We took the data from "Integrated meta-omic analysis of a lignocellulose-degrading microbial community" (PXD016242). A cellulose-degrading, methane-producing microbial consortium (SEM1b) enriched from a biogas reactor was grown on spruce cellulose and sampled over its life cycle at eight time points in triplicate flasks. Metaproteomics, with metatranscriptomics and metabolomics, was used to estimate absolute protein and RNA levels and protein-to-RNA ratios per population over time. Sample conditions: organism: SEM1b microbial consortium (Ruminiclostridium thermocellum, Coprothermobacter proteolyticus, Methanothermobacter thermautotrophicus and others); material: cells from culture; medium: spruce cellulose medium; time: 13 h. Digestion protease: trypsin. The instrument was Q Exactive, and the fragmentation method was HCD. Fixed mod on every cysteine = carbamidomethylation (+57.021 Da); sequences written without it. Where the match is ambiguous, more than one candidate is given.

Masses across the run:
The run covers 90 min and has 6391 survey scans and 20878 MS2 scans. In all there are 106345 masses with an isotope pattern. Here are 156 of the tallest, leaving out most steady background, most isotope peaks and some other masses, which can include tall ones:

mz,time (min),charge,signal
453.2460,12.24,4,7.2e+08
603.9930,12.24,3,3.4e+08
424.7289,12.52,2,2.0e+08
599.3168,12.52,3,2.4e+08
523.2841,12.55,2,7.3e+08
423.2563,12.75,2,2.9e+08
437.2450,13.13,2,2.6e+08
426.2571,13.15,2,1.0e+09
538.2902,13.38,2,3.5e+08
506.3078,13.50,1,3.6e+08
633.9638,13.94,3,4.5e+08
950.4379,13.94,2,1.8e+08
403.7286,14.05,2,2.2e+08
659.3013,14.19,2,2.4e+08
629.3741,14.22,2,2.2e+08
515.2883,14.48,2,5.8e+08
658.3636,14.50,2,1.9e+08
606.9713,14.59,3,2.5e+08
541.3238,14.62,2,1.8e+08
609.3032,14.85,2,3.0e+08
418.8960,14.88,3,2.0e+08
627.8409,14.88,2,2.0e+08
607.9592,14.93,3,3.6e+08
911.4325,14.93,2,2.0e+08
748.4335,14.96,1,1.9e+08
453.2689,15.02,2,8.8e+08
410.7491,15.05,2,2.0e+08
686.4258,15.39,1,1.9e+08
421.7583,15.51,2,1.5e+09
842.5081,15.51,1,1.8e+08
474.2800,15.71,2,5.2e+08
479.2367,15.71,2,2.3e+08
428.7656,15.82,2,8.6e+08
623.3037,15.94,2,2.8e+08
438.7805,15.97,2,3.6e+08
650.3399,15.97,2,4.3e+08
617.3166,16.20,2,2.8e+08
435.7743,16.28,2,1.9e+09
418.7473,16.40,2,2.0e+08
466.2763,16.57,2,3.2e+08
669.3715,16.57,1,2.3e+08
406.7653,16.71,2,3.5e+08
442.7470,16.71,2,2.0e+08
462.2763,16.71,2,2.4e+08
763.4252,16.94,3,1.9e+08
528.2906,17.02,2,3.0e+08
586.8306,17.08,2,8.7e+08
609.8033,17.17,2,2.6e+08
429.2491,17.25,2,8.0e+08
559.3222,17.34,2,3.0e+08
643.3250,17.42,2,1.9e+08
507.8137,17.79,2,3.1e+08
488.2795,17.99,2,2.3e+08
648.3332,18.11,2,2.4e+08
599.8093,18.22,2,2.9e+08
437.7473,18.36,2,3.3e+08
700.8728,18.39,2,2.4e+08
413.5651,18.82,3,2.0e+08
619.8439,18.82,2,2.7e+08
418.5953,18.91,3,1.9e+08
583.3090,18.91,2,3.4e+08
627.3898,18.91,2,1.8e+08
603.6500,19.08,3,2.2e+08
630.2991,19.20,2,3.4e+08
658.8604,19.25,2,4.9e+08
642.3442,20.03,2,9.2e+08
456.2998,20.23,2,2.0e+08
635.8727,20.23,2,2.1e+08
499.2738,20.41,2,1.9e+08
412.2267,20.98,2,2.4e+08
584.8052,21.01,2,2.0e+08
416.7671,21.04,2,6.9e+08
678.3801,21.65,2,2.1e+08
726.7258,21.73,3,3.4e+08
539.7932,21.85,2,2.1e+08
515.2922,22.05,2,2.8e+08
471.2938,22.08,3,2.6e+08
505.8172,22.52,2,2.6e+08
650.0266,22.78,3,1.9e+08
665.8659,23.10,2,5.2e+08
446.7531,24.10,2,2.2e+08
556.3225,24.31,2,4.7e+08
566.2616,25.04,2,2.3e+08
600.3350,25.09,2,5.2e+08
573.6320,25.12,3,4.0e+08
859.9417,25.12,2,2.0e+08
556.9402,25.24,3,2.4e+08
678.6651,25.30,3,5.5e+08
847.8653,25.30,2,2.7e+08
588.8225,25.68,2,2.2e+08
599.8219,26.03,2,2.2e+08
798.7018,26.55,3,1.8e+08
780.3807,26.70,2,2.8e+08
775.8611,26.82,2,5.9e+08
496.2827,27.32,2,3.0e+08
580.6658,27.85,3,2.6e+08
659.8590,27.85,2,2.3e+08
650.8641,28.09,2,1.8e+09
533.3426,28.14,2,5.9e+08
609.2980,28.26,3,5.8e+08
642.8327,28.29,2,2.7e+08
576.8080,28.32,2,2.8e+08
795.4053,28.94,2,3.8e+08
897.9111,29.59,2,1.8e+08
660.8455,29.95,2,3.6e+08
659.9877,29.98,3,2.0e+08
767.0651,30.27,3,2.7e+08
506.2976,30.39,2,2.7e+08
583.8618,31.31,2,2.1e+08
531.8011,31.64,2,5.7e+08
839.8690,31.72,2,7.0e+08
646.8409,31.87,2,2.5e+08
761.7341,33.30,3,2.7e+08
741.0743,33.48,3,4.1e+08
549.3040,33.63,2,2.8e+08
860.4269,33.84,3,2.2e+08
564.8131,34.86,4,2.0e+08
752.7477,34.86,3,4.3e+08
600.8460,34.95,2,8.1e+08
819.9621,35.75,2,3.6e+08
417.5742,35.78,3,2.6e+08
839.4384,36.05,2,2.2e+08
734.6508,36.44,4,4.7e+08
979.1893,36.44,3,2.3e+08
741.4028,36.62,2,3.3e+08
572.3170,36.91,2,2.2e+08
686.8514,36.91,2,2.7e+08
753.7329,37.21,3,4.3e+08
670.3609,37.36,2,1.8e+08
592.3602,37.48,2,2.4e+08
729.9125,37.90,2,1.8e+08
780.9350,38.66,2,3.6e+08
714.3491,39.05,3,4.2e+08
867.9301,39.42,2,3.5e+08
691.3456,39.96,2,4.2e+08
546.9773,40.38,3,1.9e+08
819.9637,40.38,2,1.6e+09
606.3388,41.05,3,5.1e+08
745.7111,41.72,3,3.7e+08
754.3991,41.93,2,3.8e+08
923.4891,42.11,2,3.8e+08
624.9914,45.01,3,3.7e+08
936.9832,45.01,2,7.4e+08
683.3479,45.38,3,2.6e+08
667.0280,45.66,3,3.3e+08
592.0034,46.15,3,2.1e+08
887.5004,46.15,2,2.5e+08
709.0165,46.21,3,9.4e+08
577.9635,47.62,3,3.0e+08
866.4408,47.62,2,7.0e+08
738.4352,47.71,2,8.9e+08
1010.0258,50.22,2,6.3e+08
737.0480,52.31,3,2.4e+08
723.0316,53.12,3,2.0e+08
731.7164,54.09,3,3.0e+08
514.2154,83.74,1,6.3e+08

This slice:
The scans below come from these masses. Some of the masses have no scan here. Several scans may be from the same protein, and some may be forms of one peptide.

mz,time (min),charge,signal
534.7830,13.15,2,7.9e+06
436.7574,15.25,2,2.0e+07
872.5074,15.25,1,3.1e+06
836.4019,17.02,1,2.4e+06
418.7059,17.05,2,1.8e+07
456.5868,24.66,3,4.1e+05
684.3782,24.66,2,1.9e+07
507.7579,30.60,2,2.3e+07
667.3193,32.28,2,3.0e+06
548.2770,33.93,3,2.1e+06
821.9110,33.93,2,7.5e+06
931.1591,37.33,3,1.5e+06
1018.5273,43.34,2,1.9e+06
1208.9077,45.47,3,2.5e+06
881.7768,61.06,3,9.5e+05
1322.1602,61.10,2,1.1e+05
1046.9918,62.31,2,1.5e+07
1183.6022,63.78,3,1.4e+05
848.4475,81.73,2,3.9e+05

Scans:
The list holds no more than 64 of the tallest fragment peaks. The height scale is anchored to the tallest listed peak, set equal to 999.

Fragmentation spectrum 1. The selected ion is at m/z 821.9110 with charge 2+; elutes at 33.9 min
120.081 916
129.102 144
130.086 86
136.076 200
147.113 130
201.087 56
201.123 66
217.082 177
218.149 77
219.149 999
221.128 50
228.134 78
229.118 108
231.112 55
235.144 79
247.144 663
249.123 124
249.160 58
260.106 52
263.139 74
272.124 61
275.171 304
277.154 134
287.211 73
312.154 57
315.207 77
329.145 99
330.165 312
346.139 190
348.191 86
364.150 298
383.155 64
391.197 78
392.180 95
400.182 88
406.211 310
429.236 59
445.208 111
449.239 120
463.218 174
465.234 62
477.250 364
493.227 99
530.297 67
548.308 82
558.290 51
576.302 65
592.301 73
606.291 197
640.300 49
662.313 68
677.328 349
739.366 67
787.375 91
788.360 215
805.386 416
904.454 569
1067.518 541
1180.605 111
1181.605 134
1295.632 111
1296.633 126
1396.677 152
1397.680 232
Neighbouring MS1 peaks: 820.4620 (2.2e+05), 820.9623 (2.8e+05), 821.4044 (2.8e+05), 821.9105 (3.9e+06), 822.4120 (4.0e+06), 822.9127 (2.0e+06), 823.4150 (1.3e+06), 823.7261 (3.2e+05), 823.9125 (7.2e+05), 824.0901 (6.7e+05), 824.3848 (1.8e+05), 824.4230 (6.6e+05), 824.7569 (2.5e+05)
Peptide call: VFTDLYVQAEAMGAK
Match confidence: secure
Not ruled out: nothing close
From: Methyltransferase MtaA/CmuA family (Cthe_2785, A3DJ55, Acetivibrio thermocellus)
Marked peaks:
y1	147.113
y2	218.149
y3	275.171
y4	406.211
y5	477.250
y6	606.291
y7	677.328
y8	805.386
y9	904.454
y10	1067.518
y11	1180.605
y12	1295.632
y13	1396.677
b2	247.144
b3	348.191
b4	463.218
b5	576.302
b6	739.366
y1-H2O	129.102
y1-NH3	130.086
y2-NH3	201.123
y7-H2O++	330.165
y8-H2O	787.375
y8-NH3	788.360
b4-H2O	445.208
b5-H2O	558.290
a2	219.149
a5	548.308
int(AE)	201.087
int(TD)	217.082
int(FT-CO)	221.128
int(VQ)	228.134
int(DL)	229.118
int(FT-H2O)	231.112
int(YV-CO)	235.144
int(FT)	249.123
int(LY-CO)	249.160
int(AMG)	260.106
int(YV)	263.139
int(AEA)	272.124
int(LY)	277.154
int(QAE)	329.145
int(FTD-H2O)	346.139
int(FTD)	364.150
int(YVQ)	391.197
int(DLY)	392.180
int(QAEA)	400.182
int(TDLY)	493.227
imm. F	120.081
imm. Y	136.076
y11 iso1	1181.605
y12 iso1	1296.633
y13 iso1	1397.680

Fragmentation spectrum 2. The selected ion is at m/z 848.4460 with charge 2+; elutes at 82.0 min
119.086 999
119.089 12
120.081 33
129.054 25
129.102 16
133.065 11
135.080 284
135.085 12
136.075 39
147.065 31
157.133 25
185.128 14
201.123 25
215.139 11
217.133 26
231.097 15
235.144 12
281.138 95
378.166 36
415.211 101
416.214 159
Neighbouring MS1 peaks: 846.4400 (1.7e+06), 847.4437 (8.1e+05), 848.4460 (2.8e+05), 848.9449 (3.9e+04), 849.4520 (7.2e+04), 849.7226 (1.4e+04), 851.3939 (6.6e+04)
Peptide call: unassigned

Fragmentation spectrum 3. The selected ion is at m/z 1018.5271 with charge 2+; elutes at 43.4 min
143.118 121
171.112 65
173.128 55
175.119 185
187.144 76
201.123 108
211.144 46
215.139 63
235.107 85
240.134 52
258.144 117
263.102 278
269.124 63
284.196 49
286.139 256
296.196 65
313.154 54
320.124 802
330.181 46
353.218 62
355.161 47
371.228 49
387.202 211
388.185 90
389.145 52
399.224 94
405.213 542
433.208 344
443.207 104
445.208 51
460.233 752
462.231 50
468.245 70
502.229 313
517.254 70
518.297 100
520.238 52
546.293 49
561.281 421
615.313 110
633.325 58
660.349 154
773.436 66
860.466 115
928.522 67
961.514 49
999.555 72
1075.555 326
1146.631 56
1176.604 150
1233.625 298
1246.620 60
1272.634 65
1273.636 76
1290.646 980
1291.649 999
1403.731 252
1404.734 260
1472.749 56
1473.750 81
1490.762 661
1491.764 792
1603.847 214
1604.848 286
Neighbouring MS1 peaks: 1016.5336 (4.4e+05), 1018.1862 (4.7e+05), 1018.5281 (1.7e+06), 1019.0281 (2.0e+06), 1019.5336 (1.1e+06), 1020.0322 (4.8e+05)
Peptide call: FDGIISLGGTGGTSLVTPGMR
Match confidence: secure
Not ruled out: nothing close
From: Uncharacterized protein, UPF0261 family (SAMN05660923_02908, A0A1H3EEV4, Tepidimicrobium xylanilyticum)
Marked peaks:
y1	175.119
y4	460.233
y5	561.281
y6	660.349
y7	773.436
y13	1233.625
y14	1290.646
y15	1403.731
y16	1490.762
y17	1603.847
b2	263.102
b3	320.124
b4	433.208
b5	546.293
b6	633.325
y4-NH3	443.207
y14-H2O	1272.634
y16-H2O	1472.749
b6-H2O	615.313
a2	235.107
a4	405.213
a5	518.297
int(GI-CO)	143.118
int(GI)	171.112
int(IS-CO)	173.128
int(IS)	201.123
int(SLG-H2O)	240.134
int(SLG)	258.144
int(GII)	284.196
int(DGI)	286.139
int(GIIS)	371.228
int(DGII)	399.224
y14-H2O iso1	1273.636
y14 iso1	1291.649
y15 iso1	1404.734
y16-H2O iso1	1473.750
y16 iso1	1491.764
y17 iso1	1604.848

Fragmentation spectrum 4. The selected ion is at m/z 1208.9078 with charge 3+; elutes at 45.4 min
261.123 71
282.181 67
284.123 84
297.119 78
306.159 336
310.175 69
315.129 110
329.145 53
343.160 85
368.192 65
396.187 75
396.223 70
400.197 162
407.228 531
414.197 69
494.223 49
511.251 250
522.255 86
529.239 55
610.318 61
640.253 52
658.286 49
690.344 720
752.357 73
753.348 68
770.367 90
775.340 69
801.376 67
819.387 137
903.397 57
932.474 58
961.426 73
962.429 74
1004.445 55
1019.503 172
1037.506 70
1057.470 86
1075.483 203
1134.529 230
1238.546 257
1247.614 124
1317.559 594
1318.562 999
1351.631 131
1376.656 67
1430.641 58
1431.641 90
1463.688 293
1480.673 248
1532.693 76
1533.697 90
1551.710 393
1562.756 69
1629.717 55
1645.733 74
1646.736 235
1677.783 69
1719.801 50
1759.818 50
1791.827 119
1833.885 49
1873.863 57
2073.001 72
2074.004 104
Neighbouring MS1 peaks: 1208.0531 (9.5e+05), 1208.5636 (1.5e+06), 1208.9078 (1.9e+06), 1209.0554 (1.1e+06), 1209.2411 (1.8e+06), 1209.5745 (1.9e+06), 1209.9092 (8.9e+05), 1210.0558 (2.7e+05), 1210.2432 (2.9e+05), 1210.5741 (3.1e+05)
Peptide call: VHYPYDQTAYLEAPAINDVSEIDSLEPADPYK isolated at M+1
Match confidence: secure
Not ruled out: nothing close
From: Methyltransferase MtaA/CmuA family (Cthe_2785, A3DJ55, Acetivibrio thermocellus)
Marked peaks:
y2	310.175
y3	407.228
y4	522.255
y6	690.344
y7	819.387
y8	932.474
y9	1019.503
y10	1134.529
y11	1247.614
y12	1376.656
y13	1463.688
y14	1562.756
y15	1677.783
y16	1791.827
y19	2073.001
b3	400.197
b6	775.340
b7	903.397
b8	1004.445
b9	1075.483
b10	1238.546
b11	1351.631
b12	1480.673
b13	1551.710
b15	1719.801
y7-H2O	801.376
b9-H2O	1057.470
b9-H2O++	529.239
b13-H2O	1533.697
int(YP)	261.123
int(PAI)	282.181
int(PAD)	284.123
int(NDV)	329.145
int(IND)	343.160
int(PAIN)	396.223
int(AIND)	414.197
int(PAIND)	511.251
int(PAINDV)	610.318
y19 iso1	2074.004

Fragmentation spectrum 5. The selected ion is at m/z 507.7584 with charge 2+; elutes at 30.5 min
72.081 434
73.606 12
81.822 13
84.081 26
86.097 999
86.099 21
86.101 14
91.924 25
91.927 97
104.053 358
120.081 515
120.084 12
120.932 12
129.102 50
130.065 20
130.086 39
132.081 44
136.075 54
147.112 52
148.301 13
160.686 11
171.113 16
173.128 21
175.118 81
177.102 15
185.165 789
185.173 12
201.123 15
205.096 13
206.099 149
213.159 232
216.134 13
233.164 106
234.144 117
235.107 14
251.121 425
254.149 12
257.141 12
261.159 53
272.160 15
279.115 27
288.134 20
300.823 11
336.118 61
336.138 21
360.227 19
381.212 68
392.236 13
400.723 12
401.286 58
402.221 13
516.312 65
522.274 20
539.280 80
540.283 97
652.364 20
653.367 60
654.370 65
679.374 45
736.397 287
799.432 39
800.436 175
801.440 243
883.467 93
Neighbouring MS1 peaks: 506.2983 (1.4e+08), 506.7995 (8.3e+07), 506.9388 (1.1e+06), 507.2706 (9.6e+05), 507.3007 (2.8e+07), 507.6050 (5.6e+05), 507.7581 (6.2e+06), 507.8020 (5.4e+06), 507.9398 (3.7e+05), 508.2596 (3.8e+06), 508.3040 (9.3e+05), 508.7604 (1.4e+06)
Peptide call: MFGYDIIR
Match confidence: secure
Not ruled out: nothing close
From: Methyltransferase MtaA/CmuA family (Cthe_2785, A3DJ55, Acetivibrio thermocellus)
Marked peaks:
y1	175.118
y3	401.286
y4	516.312
y5	679.374
y6	736.397
y7	883.467
b2	279.115
b3	336.138
a2	251.121
int(FG-CO)	177.102
int(FG)	205.096
int(GYD)	336.118
imm. L/I	86.097
imm. M	104.053
imm. F	120.081
imm. Y	136.075
Another precursor seems to contribute: VIFLGTFSK [z=2] - y1 147.112, b2 213.159, y2 234.144, b3 360.227, y3 381.212, y5 539.280, y6 652.364, y7 799.432

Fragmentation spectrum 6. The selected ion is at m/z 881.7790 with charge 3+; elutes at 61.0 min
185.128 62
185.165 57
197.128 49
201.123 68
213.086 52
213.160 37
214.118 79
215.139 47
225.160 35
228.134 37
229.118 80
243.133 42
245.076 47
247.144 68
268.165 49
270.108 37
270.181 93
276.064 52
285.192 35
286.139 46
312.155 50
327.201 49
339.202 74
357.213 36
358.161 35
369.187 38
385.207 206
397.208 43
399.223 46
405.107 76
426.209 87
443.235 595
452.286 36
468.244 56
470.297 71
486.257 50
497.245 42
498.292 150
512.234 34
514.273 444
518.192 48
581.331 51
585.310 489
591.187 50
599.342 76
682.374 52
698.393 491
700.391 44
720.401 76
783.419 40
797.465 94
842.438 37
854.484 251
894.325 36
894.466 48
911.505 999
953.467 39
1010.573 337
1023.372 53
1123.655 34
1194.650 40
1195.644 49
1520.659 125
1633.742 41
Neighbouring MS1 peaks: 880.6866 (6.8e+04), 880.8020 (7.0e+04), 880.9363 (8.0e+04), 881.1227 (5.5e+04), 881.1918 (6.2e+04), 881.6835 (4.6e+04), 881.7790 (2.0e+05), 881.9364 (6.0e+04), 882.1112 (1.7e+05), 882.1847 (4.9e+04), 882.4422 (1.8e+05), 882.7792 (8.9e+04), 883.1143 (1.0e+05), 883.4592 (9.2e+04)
Peptide call: GVLDLTTTEWCDELVGGVLAAGPNR
Match confidence: secure
Not ruled out: nothing close
From: Uncharacterized protein, UPF0261 family (SAMN05660923_02908, A0A1H3EEV4, Tepidimicrobium xylanilyticum)
Marked peaks:
y4	443.235
y5	514.273
y6	585.310
y7	698.393
y8	797.465
y9	854.484
y10	911.505
y11	1010.573
y12	1123.655
b3	270.181
b4	385.207
b5	498.292
b6	599.342
b7	700.391
b13	1520.659
b14	1633.742
y3-NH3	369.187
y4-NH3	426.209
y5-NH3	497.245
b6-H2O	581.331
b7-H2O	682.374
b8-H2O	783.419
a4	357.213
a5	470.297
int(LA)	185.128
int(VL-CO)	185.165
int(LT-H2O)	197.128
int(LD-CO)	201.123
int(VL)	213.160
int(VGG)	214.118
int(LT)	215.139
int(LD)	229.118
int(EL)	243.133
int(DE)	245.076
int(CD)	276.064
int(LVGG)	327.201
int(DEL)	358.161
int(ELVG)	399.223
int(CDE)	405.107
int(CDEL)	518.192
int(EWCD)	591.187

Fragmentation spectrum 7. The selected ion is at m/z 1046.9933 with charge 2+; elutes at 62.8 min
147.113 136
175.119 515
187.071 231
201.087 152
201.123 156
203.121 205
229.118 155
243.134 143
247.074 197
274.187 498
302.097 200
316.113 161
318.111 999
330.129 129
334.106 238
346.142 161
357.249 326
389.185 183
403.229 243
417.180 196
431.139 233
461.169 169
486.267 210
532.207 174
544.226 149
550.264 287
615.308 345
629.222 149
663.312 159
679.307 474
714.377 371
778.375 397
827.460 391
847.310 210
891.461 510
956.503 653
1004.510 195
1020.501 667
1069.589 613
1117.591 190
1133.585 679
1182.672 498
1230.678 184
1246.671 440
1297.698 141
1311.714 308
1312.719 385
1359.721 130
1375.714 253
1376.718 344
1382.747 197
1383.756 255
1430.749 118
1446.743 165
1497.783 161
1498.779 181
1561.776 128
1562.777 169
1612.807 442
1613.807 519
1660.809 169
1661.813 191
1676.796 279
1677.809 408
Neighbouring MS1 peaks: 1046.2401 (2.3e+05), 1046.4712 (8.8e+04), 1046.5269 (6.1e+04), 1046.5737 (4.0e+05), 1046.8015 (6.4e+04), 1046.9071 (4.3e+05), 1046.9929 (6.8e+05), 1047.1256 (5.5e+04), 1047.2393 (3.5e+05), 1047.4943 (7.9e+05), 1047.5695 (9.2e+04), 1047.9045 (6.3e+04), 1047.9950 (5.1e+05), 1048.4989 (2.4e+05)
Peptide call: not identified

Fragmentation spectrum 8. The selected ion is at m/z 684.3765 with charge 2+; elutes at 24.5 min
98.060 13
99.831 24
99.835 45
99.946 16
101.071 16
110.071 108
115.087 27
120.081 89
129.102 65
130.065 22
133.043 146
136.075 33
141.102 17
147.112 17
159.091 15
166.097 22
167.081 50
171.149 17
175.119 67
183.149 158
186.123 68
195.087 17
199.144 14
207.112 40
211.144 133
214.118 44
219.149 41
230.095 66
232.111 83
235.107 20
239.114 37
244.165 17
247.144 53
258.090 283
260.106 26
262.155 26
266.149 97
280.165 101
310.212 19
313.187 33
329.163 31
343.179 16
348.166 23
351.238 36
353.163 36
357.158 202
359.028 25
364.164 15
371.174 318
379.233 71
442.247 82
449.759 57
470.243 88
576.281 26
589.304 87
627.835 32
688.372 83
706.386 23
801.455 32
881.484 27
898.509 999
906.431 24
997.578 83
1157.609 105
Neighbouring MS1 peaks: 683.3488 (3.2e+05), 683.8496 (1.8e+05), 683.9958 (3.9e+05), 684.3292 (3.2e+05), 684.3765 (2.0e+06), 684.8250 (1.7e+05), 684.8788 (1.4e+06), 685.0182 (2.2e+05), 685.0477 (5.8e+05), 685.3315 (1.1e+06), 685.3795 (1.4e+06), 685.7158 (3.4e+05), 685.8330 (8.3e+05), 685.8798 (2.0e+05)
Peptide call: LPCVPIVGNTAAR
Match confidence: secure
Not ruled out: nothing close
From: Methyltransferase MtaA/CmuA family (Cthe_2785, A3DJ55, Acetivibrio thermocellus)
Marked peaks:
y1	175.119
y6	589.304
y7	688.372
y8	801.455
y9	898.509
y9++	449.759
y10	997.578
y11	1157.609
y12++	627.835
b2	211.144
b3	371.174
b4	470.243
y9-NH3	881.484
b3-H2O	353.163
a2	183.149
a3	343.179
a4	442.247
int(PC-CO)	230.095
int(CV-CO)	232.111
int(PC)	258.090
int(CV)	260.106
int(VPI)	310.212
int(PCV)	357.158
imm. C(cam)	133.043

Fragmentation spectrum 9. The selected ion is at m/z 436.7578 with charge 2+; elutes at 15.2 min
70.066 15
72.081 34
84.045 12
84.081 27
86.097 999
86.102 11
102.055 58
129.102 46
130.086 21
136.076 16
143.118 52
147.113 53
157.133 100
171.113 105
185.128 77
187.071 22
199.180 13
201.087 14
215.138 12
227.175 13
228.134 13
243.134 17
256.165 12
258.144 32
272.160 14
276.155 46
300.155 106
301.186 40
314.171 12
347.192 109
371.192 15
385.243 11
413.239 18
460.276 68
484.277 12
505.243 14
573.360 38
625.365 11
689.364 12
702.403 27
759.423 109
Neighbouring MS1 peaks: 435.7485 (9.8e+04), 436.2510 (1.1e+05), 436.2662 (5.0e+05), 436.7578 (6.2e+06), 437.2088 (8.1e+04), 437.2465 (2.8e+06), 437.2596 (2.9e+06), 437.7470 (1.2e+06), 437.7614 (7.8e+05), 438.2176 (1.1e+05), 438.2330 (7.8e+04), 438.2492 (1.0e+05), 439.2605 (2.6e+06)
Peptide call: LGEIIAEK
Match confidence: secure
Not ruled out: nothing close
From: Uncharacterized protein, UPF0261 family (SAMN05660923_02908, A0A1H3EEV4, Tepidimicrobium xylanilyticum)
Marked peaks:
y1	147.113
y2	276.155
y3	347.192
y4	460.276
y5	573.360
y6	702.403
y7	759.423
b2	171.113
b3	300.155
b4	413.239
y1-H2O	129.102
y1-NH3	130.086
y2-H2O	258.144
a2	143.118
a3	272.160
a4	385.243
int(IA-CO)	157.133
int(IA)	185.128
int(GE)	187.071
int(II-CO)	199.180
int(AE)	201.087
int(EI-CO)	215.138
int(II)	227.175
int(EI)	243.134
int(IAE)	314.171
imm. E-H2O	84.045
imm. K-NH3	84.081
imm. L/I	86.097
imm. E	102.055

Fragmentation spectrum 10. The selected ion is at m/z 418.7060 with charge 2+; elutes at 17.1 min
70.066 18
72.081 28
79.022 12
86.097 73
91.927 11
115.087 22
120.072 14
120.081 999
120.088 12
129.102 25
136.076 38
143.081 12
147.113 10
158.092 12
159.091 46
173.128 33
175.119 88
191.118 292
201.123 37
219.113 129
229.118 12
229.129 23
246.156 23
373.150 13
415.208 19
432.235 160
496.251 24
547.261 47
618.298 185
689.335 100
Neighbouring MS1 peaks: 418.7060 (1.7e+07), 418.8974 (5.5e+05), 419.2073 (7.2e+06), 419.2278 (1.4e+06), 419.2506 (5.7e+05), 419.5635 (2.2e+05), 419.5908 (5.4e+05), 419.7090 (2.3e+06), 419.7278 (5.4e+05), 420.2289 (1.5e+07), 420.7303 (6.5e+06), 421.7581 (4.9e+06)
Peptide call: FAADWAR
Match confidence: secure
Not ruled out: nothing close
From: Sulfide dehydrogenase (Flavoprotein) subunit SudA (SAMN05660923_01988, A0A1H3A538, Tepidimicrobium xylanilyticum)
Marked peaks:
y1	175.119
y2	246.156
y3	432.235
y4	547.261
y5	618.298
y6	689.335
b2	219.113
y1-NH3	158.092
y2-NH3	229.129
y3-NH3	415.208
a2	191.118
int(AA-CO)	115.087
int(AA)	143.081
int(ADW)	373.150
imm. F	120.081
imm. W	159.091

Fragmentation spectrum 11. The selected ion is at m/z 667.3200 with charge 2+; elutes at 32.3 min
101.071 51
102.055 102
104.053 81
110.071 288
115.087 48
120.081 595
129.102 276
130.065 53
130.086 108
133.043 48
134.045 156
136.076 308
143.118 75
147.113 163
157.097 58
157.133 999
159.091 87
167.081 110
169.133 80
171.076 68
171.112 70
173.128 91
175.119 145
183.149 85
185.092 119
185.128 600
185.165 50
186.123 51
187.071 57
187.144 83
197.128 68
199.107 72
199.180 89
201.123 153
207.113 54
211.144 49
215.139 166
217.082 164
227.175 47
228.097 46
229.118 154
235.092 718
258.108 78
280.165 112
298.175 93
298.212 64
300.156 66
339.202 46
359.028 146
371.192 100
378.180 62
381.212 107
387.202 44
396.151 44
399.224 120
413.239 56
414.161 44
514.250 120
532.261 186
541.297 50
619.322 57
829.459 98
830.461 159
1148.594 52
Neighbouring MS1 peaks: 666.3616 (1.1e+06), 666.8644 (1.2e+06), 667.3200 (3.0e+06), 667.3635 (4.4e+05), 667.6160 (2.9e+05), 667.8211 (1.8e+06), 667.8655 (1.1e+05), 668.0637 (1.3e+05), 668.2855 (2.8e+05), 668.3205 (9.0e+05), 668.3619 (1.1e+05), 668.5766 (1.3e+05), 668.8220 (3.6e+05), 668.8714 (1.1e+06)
Peptide call: AIIDAGCTPSLTD
Match confidence: secure
Not ruled out: nothing close
From: Methyltransferase MtaA/CmuA family (Cthe_2785, A3DJ55, Acetivibrio thermocellus)
Marked peaks:
y1	134.045
y2	235.092
y5	532.261
b2	185.128
b3	298.212
b4	413.239
b6	541.297
y2-H2O	217.082
y5-H2O	514.250
a2	157.133
int(PSL-H2O)	280.165
int(PSL)	298.175
int(IDA)	300.156
int(TPSL)	399.224
imm. C(cam)	133.043

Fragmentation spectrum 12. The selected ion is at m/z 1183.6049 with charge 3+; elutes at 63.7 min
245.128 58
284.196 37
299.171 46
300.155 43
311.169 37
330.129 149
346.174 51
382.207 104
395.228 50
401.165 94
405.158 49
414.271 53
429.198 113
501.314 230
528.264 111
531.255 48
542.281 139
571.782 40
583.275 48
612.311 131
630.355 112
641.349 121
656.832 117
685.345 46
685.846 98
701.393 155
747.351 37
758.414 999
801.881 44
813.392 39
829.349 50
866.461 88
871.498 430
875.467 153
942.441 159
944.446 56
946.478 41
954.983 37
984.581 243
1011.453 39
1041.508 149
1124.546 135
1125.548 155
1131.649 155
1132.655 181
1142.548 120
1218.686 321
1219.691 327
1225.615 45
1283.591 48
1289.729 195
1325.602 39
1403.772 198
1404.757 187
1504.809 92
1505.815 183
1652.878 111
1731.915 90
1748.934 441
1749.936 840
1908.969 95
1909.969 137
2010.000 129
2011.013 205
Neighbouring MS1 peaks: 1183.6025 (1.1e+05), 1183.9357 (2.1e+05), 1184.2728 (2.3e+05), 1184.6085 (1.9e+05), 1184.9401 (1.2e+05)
Peptide call: IVAEEVGDEVTVAGAVTCPFTNASFLIGAENLVR
Match confidence: secure
Not ruled out: nothing close
From: Methyltransferase MtaA/CmuA family (Cthe_2785, A3DJ55, Acetivibrio thermocellus)
Marked peaks:
y4	501.314
y5	630.355
y6	701.393
y7	758.414
y8	871.498
y9	984.581
y10	1131.649
y11	1218.686
y12	1289.729
y13	1403.772
y14	1504.809
y16	1748.934
y17	1908.969
y17++	954.983
y18	2010.000
b3	284.196
b5	542.281
b6	641.349
b8	813.392
b9	942.441
b10	1041.508
b11	1142.548
y16-NH3	1731.915
y16-NH3++	866.461
y17-NH3++	946.478
b4-H2O	395.228
b11-H2O	1124.546
int(PF)	245.128
int(VAGA)	299.171
int(VAE)	300.155
int(AEE)	330.129
int(PFT)	346.174
int(EVGD)	401.165
int(CPF)	405.158
int(VAEE)	429.198
int(PFTNA)	531.255
b11-H2O iso1	1125.548
y10 iso1	1132.655
y11 iso1	1219.691
y16 iso1	1749.936
y17 iso1	1909.969
y18 iso1	2011.013

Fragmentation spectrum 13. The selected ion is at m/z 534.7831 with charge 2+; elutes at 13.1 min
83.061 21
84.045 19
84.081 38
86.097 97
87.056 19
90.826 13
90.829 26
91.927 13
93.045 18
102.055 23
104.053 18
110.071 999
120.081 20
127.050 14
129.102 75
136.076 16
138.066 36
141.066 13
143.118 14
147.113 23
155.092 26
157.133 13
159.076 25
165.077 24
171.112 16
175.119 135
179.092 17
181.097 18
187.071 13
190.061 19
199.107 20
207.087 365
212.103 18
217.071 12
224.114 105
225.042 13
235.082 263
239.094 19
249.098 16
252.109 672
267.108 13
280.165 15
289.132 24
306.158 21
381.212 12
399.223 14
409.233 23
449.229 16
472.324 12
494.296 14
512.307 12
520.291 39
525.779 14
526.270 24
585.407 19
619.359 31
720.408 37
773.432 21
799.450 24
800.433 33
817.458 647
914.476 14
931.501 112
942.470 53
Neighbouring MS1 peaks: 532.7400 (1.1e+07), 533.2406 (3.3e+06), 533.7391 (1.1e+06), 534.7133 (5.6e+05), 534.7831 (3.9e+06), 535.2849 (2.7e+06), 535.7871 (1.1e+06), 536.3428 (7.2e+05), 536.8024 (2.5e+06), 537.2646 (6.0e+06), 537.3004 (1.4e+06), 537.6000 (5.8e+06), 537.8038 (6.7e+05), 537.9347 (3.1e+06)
Peptide call: HNPTVTLMR
Match confidence: secure
Not ruled out: nothing close
From: Uncharacterized protein, UPF0261 family (SAMN05660923_02908, A0A1H3EEV4, Tepidimicrobium xylanilyticum)
Marked peaks:
y1	175.119
y2	306.158
y4	520.291
y5	619.359
y6	720.408
y7	817.458
y7++	409.233
y8	931.501
b2	252.109
y2-NH3	289.132
y7-H2O	799.450
y7-NH3	800.433
y8-NH3	914.476
b2-NH3	235.082
a2	224.114
p-H2O++	525.779
p-NH3++	526.270
int(PT-CO)	171.112
int(PT-H2O)	181.097
int(PT)	199.107
int(NP)	212.103
int(PTVT)	399.223
int(PTVTL)	512.307
imm. L/I	86.097
imm. N	87.056
imm. M	104.053
imm. H	110.071

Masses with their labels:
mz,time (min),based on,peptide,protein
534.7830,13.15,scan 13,HNPTVTLMR,"Uncharacterized protein, UPF0261 family (A0A1H3EEV4)"
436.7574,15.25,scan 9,LGEIIAEK,"Uncharacterized protein, UPF0261 family (A0A1H3EEV4)"
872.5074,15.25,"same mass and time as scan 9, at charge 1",LGEIIAEK,"Uncharacterized protein, UPF0261 family (A0A1H3EEV4)"
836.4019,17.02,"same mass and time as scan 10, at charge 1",FAADWAR,Sulfide dehydrogenase (Flavoprotein) subunit SudA (A0A1H3A538)
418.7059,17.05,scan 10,FAADWAR,Sulfide dehydrogenase (Flavoprotein) subunit SudA (A0A1H3A538)
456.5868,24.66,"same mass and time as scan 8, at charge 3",LPCVPIVGNTAAR,Methyltransferase MtaA/CmuA family (A3DJ55)
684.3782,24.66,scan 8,LPCVPIVGNTAAR,Methyltransferase MtaA/CmuA family (A3DJ55)
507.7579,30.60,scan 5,MFGYDIIR,Methyltransferase MtaA/CmuA family (A3DJ55)
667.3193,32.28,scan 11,AIIDAGCTPSLTD,Methyltransferase MtaA/CmuA family (A3DJ55)
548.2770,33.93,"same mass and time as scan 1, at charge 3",VFTDLYVQAEAMGAK,Methyltransferase MtaA/CmuA family (A3DJ55)
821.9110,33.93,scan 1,VFTDLYVQAEAMGAK,Methyltransferase MtaA/CmuA family (A3DJ55)
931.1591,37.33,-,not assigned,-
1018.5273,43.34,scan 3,FDGIISLGGTGGTSLVTPGMR,"Uncharacterized protein, UPF0261 family (A0A1H3EEV4)"
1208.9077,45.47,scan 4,VHYPYDQTAYLEAPAINDVSEIDSLEPADPYK isolated at M+1,Methyltransferase MtaA/CmuA family (A3DJ55)
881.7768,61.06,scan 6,GVLDLTTTEWCDELVGGVLAAGPNR,"Uncharacterized protein, UPF0261 family (A0A1H3EEV4)"
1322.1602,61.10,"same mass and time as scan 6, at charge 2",GVLDLTTTEWCDELVGGVLAAGPNR,"Uncharacterized protein, UPF0261 family (A0A1H3EEV4)"
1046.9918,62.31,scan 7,not assigned,-
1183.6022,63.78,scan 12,IVAEEVGDEVTVAGAVTCPFTNASFLIGAENLVR,Methyltransferase MtaA/CmuA family (A3DJ55)
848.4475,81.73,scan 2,not assigned,-

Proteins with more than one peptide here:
- Scans 1, 4, 5, 8, 11 and 12: 6 peptides of Methyltransferase MtaA/CmuA family (Cthe_2785, A3DJ55, Acetivibrio thermocellus). These scans cover residues 24-36, 62-116, 129-162 and 188-200 of its 372 residues.
- Scans 3, 6, 9 and 13: 4 peptides of Uncharacterized protein, UPF0261 family (SAMN05660923_02908, A0A1H3EEV4, Tepidimicrobium xylanilyticum). These scans cover residues 93-113, 237-261, 302-310 and 319-326 of its 406 residues.